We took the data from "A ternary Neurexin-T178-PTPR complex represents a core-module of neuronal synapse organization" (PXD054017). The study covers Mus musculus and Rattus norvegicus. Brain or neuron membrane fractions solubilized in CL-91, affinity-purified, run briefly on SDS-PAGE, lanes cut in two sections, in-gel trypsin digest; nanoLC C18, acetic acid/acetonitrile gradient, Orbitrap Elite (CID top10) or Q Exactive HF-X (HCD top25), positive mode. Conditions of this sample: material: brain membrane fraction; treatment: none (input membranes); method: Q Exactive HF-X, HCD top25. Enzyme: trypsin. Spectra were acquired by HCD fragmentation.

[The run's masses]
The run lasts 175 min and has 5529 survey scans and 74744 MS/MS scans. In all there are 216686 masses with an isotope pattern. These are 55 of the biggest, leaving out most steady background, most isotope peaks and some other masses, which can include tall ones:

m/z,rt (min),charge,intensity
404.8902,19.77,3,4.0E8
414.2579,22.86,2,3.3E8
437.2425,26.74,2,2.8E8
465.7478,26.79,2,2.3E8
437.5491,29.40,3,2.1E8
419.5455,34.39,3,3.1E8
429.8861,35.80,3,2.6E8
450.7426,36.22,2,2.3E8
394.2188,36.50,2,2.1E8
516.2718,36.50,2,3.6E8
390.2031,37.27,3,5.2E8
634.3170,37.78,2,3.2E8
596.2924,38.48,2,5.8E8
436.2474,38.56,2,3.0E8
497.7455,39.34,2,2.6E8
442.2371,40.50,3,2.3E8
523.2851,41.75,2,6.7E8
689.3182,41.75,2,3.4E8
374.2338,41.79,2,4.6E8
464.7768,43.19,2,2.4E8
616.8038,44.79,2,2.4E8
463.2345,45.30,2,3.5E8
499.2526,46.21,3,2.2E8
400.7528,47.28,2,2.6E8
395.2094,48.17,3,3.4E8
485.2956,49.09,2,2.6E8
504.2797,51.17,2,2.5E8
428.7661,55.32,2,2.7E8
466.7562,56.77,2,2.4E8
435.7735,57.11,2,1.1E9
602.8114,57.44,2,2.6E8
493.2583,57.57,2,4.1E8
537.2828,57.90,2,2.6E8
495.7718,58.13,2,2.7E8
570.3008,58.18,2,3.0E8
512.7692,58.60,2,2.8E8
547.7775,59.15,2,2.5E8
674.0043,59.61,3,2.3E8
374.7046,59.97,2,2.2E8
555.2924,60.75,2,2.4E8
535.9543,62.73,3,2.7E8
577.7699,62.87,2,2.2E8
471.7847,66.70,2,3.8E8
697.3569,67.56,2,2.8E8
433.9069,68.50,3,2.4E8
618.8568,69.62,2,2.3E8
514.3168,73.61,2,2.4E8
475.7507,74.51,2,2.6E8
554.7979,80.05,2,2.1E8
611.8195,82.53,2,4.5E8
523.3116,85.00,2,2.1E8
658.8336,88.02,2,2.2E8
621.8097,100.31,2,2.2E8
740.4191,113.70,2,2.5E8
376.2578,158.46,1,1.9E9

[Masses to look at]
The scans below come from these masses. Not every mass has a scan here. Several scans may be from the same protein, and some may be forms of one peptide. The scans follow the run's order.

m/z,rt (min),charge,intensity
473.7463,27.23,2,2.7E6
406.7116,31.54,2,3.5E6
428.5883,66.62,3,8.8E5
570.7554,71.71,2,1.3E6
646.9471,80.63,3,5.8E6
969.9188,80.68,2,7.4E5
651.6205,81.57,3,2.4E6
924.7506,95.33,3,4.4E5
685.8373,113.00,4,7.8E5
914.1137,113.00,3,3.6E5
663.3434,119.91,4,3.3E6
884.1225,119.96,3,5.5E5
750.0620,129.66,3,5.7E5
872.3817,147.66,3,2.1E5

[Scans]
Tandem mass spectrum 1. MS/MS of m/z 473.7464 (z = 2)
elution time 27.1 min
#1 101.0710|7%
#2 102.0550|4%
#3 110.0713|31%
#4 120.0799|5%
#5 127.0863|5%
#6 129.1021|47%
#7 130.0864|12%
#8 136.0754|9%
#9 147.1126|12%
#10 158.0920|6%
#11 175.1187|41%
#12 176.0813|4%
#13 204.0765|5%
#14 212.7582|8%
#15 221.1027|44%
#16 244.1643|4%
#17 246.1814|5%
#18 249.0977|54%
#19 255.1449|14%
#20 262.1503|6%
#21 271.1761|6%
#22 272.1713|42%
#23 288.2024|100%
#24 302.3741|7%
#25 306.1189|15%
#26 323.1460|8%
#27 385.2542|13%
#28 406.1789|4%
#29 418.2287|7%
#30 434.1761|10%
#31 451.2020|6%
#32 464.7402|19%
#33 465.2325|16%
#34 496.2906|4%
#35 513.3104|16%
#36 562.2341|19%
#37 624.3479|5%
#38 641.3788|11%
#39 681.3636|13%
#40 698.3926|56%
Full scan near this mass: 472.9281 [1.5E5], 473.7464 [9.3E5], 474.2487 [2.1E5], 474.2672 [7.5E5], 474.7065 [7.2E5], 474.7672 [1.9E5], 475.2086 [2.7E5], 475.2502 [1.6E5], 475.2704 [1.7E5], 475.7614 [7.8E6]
Fragment ions:
101.0710 immonium Q
110.0713 immonium H
158.0920 y1-17
175.1187 y1
221.1027 a2
249.0977 b2
255.1449 y2-17
272.1713 y2
306.1189 b3
323.1460 int(HGQ)
385.2542 y3
406.1789 a4
418.2287 y7^2+
434.1761 b4
451.2020 int(HGQQ)
464.7402 parent-18^2+
465.2325 parent-17^2+
496.2906 y4-17
513.3104 y4
562.2341 b5
624.3479 y5-17
681.3636 y6-17
698.3926 y6
Suggested sequence: (-17.03)-QHGQQLPR
Assignment confidence: 0.99
Source protein: Metabotropic glycine receptor (Gpr158, Q8C419)

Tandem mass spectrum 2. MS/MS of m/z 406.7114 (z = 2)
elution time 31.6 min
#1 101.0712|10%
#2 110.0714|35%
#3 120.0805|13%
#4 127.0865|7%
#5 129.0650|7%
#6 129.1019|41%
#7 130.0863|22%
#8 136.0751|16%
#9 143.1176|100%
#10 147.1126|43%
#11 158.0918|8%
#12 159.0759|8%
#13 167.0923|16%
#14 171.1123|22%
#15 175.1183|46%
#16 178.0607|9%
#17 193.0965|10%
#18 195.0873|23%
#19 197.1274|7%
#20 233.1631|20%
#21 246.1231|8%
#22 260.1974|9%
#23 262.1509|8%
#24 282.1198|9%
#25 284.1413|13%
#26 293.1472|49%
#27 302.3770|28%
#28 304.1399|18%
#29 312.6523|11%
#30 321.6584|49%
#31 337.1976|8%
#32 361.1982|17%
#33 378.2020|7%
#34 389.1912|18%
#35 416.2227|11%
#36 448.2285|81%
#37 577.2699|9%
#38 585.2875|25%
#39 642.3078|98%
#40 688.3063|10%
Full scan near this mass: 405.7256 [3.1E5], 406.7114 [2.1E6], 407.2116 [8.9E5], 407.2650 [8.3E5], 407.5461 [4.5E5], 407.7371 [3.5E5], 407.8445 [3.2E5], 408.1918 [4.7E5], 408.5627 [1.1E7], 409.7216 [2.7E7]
Fragment ions:
110.0714 immonium H
143.1176 a2
158.0918 y1-17
167.0923 int(GH-28)
171.1123 b2
175.1183 y1
195.0873 int(GH)
282.1198 int(GHS)
284.1413 y4-18^2+
293.1472 y4^2+
312.6523 y5-18^2+
321.6584 y5^2+
361.1982 y2
378.2020 y6^2+
448.2285 y3
585.2875 y4
642.3078 y5
Suggested sequence: GLGHSWR
Assignment confidence: 0.99
Source protein: Metabotropic glycine receptor (Gpr158, Q8C419)

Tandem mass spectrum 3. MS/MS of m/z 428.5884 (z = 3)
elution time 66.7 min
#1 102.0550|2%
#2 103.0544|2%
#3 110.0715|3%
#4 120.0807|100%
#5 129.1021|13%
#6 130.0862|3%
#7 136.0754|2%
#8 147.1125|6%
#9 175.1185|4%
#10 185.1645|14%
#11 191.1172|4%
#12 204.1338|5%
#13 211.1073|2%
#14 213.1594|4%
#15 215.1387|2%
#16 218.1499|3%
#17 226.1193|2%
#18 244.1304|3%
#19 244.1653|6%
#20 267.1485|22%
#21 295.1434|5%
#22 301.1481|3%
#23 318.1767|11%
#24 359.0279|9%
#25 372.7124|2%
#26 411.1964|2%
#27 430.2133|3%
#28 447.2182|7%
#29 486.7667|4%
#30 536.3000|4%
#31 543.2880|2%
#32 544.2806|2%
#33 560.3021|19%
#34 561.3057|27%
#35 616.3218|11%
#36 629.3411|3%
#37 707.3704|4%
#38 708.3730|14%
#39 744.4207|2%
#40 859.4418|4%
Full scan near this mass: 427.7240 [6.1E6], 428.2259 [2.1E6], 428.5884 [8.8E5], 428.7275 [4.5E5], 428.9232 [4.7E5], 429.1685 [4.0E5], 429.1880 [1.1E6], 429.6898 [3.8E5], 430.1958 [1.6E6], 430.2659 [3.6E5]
Fragment ions:
175.1185 y1
185.1645 a2
213.1594 b2
372.7124 y6^2+
486.7667 y8^2+
536.3000 y9^2+
616.3218 y5
744.4207 y6
859.4418 y7
Suggested sequence: VIVLDKPC(+57.02)LAR
Assignment confidence: 0.99
Source protein: IQ motif and SEC7 domain-containing protein 3 (Iqsec3, Q3TES0)

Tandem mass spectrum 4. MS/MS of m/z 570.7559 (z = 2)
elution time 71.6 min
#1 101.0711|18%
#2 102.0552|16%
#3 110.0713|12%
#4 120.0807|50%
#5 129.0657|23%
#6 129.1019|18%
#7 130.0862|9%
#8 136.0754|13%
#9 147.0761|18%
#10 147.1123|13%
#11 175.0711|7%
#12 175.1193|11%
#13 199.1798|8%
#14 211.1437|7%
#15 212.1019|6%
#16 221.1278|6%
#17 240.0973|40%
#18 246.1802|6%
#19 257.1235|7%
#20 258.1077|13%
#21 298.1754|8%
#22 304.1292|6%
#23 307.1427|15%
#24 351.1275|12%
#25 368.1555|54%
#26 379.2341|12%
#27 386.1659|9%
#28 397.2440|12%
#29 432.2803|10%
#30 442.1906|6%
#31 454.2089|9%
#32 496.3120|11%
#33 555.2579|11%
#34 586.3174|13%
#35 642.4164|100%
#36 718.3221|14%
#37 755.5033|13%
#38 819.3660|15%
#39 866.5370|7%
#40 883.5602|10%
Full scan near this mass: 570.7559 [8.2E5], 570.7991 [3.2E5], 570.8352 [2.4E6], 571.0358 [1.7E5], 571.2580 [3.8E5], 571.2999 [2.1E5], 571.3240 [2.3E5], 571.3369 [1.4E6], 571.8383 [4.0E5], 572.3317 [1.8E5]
Fragment ions:
120.0807 immonium F
129.1019 y1-18
130.0862 y1-17
136.0754 immonium Y
147.0761 a2
147.1123 y1
175.0711 b2
304.1292 b3-18
307.1427 y2
454.2089 y3
555.2579 y4
718.3221 y5
819.3660 y6
Suggested sequence: SSFTYTFC(+57.02)K
Assignment confidence: 0.99
Source protein: IQ motif and SEC7 domain-containing protein 3 (Iqsec3, Q3TES0)

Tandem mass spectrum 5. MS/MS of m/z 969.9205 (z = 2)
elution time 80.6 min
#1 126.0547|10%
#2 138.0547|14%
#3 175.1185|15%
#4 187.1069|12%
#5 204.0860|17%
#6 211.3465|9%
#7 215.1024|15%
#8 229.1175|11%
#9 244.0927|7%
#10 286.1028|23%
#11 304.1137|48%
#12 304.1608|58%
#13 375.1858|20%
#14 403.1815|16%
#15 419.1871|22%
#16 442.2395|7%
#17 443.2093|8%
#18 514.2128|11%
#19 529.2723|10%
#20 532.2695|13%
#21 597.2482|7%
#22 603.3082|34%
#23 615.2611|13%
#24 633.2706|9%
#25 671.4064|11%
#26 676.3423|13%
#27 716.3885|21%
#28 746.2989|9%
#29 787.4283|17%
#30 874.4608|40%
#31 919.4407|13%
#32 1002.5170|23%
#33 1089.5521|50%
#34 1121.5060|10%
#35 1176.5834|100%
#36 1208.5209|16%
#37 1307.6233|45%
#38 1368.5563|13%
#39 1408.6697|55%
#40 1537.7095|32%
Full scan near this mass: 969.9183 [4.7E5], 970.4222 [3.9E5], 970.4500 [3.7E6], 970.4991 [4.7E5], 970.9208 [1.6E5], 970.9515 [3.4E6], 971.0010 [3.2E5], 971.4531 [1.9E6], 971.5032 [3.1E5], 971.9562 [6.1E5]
Fragment ions:
187.1069 a2
215.1024 b2
442.2395 y4
443.2093 b4
529.2723 y5
676.3423 y6
919.4407 y8
1121.5060 y10
1208.5209 y11
1368.5563 y12
Suggested sequence: VDIDQC(+57.02)SSDGWFSGTHK
Assignment confidence: 0.90
Source protein: Metabotropic glycine receptor (Gpr158, Q8C419)

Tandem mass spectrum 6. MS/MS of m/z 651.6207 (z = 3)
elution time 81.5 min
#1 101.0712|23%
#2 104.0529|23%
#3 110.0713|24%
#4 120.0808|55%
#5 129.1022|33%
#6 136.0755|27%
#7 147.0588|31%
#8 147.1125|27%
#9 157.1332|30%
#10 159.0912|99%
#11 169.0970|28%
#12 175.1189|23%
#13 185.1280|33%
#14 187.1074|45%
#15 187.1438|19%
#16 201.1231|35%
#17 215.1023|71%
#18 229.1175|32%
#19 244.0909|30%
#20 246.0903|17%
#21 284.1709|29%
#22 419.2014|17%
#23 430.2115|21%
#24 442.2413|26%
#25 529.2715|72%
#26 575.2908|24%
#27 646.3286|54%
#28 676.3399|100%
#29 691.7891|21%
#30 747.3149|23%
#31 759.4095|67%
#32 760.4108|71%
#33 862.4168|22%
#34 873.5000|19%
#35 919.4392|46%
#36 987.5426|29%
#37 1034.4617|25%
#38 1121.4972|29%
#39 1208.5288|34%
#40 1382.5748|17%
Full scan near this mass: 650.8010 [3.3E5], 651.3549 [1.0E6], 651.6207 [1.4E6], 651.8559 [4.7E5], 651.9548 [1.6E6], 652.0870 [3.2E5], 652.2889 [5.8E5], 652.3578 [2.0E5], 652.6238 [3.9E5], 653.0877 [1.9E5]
Relative to scan 5, the neutral mass is about 14.01 Da heavier. Recurring here: scan 5's b2, y4, y5, y6, y8, y10 and y11. Moved by the same mass: scan 5's y12 to 1382.5748.
Fragment ions:
101.0712 immonium Q
110.0713 immonium H
120.0808 immonium F
129.1022 y1-18
147.1125 y1
159.0912 immonium W
187.1074 a2
201.1231 int(DI-28)
215.1023 b2
229.1175 int(DI)
244.0909 int(DQ)
284.1709 y2
442.2413 y4
529.2715 y5
676.3399 y6
691.7891 y12^2+
862.4168 y7
919.4392 y8
1034.4617 y9
1121.4972 y10
1208.5288 y11
1382.5748 y12
Suggested sequence: VDIDQC(+71.04)SSDGWFSGTHK
Assignment confidence: 0.90
Source protein: Metabotropic glycine receptor (Gpr158, Q8C419)

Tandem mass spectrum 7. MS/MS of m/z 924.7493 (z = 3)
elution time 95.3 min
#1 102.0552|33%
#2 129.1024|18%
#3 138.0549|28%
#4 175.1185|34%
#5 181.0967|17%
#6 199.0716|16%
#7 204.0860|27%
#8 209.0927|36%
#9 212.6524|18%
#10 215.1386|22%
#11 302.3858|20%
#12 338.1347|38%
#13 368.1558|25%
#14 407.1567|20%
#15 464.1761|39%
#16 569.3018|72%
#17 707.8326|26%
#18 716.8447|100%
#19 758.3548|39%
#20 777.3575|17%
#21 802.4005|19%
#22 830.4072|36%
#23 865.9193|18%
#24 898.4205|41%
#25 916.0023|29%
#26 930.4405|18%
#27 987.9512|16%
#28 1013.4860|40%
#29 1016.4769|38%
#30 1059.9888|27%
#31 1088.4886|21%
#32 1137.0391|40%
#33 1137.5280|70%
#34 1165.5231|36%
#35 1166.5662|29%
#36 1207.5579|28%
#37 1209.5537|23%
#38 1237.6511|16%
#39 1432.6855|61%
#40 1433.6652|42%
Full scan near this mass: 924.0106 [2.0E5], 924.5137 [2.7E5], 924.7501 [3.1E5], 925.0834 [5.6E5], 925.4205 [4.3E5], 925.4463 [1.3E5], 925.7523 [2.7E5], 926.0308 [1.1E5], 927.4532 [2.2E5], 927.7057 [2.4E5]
Fragment ions:
102.0552 a1
175.1185 y1
209.0927 b2-18
215.1386 int(TL)
338.1347 b3-18
707.8326 y13-18^2+
716.8447 y13^2+
830.4072 y16^2+
865.9193 y17^2+
930.4405 y18^2+
987.9512 y19^2+
1013.4860 y9
1016.4769 y20^2+
1059.9888 y21^2+
1088.4886 y22^2+
1137.0391 y23^2+
1137.5280 y23^2+ 13C
1165.5231 y24^2+
1207.5579 y11
1432.6855 y13
1433.6652 y13 13C
Suggested sequence: EPESGPGSGDEAGGLPQGHSGTLMMAFR
Assignment confidence: 0.90
Source protein: IQ motif and SEC7 domain-containing protein 3 (Iqsec3, Q3TES0)

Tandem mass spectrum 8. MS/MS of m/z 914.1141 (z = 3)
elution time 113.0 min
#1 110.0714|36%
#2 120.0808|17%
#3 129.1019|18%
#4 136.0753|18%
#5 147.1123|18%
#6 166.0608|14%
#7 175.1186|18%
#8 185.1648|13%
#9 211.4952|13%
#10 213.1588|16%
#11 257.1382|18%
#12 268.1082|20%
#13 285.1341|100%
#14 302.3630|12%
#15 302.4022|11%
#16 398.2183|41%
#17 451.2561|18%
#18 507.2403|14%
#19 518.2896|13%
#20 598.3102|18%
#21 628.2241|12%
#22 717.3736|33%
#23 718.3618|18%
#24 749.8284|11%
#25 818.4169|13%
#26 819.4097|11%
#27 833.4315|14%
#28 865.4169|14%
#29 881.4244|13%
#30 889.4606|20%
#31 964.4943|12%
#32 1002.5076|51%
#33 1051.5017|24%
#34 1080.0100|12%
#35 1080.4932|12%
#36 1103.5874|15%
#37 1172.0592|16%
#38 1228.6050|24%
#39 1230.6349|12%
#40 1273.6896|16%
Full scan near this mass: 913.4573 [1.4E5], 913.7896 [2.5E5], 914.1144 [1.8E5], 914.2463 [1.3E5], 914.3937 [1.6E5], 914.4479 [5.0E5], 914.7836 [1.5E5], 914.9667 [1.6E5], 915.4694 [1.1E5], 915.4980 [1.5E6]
Fragment ions:
110.0714 immonium H
120.0808 immonium F
129.1019 y1-18
136.0753 immonium Y
147.1123 y1
257.1382 a2
285.1341 b2
398.2183 b3
507.2403 y5
717.3736 y7
818.4169 y8
819.4097 y22^3+
889.4606 y9
1080.4932 b8
1103.5874 y11
1172.0592 y21^2+
1228.6050 y22^2+
1273.6896 y13
Suggested sequence: FHLFENEYYSHGITLATPLSGSEK
Assignment confidence: 0.90
Source protein: IQ motif and SEC7 domain-containing protein 3 (Iqsec3, Q3TES0)

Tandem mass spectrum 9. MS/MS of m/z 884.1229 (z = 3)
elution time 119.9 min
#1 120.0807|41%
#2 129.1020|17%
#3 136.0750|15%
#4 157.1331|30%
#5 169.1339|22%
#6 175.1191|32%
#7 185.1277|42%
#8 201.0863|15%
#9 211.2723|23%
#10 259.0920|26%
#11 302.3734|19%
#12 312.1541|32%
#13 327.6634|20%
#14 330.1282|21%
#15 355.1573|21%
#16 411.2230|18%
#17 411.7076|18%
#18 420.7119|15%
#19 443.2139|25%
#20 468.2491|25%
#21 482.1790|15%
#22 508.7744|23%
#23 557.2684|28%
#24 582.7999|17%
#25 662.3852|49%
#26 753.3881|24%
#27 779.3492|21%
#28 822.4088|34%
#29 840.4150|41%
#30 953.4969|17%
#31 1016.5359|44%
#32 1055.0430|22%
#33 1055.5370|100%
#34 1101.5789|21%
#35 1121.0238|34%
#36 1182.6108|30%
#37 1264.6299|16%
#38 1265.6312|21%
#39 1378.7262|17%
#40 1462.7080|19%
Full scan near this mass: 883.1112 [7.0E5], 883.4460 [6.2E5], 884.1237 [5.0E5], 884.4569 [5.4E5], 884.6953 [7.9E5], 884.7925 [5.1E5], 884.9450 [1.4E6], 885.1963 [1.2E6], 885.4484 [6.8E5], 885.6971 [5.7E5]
Fragment ions:
120.0807 immonium F
136.0750 immonium Y
157.1331 a2
175.1191 y1
185.1277 b2
312.1541 int(PVD)
330.1282 int(AEE)
411.2230 int(VPVD)
443.2139 b4
1055.0430 y18^2+
1101.5789 y9
Suggested sequence: LAEEVPVDVASYLYTGDFHQLKR
Assignment confidence: 0.90
Source protein: Metabotropic glycine receptor (Gpr158, Q8C419)
Likely co-fragmented peptide: DRVDAPVSLATGIPC(+57.02)SHPSIPDSFPEQPAFLSK, 4+, precursor 884.70. Ions: b5 557.2684, y6 662.3852, b7 753.3881, b8 840.4150, b9 953.4969, y9 1016.5359, b12 1182.6108, y13 1462.7080

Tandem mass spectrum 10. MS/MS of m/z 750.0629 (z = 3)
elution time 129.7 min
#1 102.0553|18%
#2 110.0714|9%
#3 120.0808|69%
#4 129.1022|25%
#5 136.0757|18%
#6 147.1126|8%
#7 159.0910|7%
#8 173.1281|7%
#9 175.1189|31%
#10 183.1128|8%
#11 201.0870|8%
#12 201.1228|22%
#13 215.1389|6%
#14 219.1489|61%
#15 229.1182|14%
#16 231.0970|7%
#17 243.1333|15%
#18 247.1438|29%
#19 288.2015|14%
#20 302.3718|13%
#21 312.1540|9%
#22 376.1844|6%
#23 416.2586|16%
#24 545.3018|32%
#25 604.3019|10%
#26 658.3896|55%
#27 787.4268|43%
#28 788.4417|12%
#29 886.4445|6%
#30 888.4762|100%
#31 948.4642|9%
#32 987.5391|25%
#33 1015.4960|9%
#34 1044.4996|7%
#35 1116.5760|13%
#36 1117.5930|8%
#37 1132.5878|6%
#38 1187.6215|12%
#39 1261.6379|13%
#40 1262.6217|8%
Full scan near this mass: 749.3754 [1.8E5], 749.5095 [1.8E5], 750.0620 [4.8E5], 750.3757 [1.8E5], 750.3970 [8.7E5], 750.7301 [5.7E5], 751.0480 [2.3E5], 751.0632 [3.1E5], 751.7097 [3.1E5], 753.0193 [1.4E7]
Fragment ions:
102.0553 immonium E
120.0808 immonium F
173.1281 int(SI-28)
175.1189 y1
183.1128 int(SI-18)
201.0870 int(AE)
201.1228 int(SI)
215.1389 int(EL-28)
219.1489 a2
229.1182 int(VE)
231.0970 int(TE)
243.1333 int(EL)
247.1438 b2
288.2015 y2
376.1844 b3
416.2586 y3
545.3018 y4
604.3019 b5
658.3896 y5
787.4268 y6
788.4417 y6 13C
888.4762 y7
948.4642 b8
987.5391 y8
1116.5760 y9
1117.5930 y9 13C
1132.5878 b10
1187.6215 y10
1261.6379 b11
1262.6217 b11 13C
Suggested sequence: FVEDLKESIAEVTELEQIR
Assignment confidence: 0.99
Source protein: IQ motif and SEC7 domain-containing protein 3 (Iqsec3, Q3TES0)

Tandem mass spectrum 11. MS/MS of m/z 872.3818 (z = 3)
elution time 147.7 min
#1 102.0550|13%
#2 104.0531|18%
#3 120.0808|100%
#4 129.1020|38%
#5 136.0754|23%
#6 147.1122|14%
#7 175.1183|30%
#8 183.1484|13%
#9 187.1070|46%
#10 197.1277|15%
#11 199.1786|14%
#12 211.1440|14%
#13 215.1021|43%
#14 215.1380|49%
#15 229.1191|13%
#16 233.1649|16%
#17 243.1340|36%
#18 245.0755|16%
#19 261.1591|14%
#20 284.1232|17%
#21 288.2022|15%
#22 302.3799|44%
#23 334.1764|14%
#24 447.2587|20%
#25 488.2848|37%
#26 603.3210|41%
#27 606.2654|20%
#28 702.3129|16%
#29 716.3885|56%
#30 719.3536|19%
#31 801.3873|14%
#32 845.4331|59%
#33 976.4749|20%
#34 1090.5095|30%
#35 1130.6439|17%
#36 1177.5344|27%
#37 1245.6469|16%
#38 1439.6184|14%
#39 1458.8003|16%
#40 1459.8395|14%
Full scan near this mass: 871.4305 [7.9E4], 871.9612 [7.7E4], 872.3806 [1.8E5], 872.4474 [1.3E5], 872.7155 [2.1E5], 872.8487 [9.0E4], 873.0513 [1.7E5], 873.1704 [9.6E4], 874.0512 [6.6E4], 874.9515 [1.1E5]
Fragment ions:
102.0550 immonium E
104.0531 immonium M
120.0808 immonium F
175.1183 y1
187.1070 a2
215.1021 b2
215.1380 int(EL-28)
229.1191 int(LD)
243.1340 int(EL)
245.0755 int(DE)
288.2022 y2
488.2848 y4
603.3210 y5
702.3129 b6
716.3885 y6
801.3873 b7
845.4331 y7
976.4749 y8
1090.5095 y9
1177.5344 y10
1439.6184 y12
Suggested sequence: DVLDC(+57.02)VVDEMDFSNMELDEALR
Assignment confidence: 0.99
Source protein: IQ motif and SEC7 domain-containing protein 3 (Iqsec3, Q3TES0)

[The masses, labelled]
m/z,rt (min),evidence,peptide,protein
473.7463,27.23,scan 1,(-17.03)-QHGQQLPR,Gpr158
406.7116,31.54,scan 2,GLGHSWR,Gpr158
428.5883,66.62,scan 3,VIVLDKPC(+57.02)LAR,Iqsec3
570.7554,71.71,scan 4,SSFTYTFC(+57.02)K,Iqsec3
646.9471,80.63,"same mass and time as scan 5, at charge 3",VDIDQC(+57.02)SSDGWFSGTHK,Gpr158
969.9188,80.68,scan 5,VDIDQC(+57.02)SSDGWFSGTHK,Gpr158
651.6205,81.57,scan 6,VDIDQC(+71.04)SSDGWFSGTHK,Gpr158
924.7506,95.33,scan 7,EPESGPGSGDEAGGLPQGHSGTLMMAFR,Iqsec3
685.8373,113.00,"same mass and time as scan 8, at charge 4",FHLFENEYYSHGITLATPLSGSEK,Iqsec3
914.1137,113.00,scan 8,FHLFENEYYSHGITLATPLSGSEK,Iqsec3
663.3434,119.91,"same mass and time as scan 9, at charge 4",LAEEVPVDVASYLYTGDFHQLKR,Gpr158
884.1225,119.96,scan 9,LAEEVPVDVASYLYTGDFHQLKR,Gpr158
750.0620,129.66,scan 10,FVEDLKESIAEVTELEQIR,Iqsec3
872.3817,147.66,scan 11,DVLDC(+57.02)VVDEMDFSNMELDEALR,Iqsec3

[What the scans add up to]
- Scans 1, 2, 5, 6 and 9: 4 peptides of Metabotropic glycine receptor (Gpr158, Q8C419). These scans cover residues 44-51, 74-96, 245-251 and 313-329 of its 1200 residues.
- Scans 3, 4, 7, 8, 10 and 11: 6 peptides of IQ motif and SEC7 domain-containing protein 3 (Iqsec3, Q3TES0). These scans cover residues 454-481, 719-740, 917-925, 934-957, 974-992 and 1112-1122 of its 1195 residues.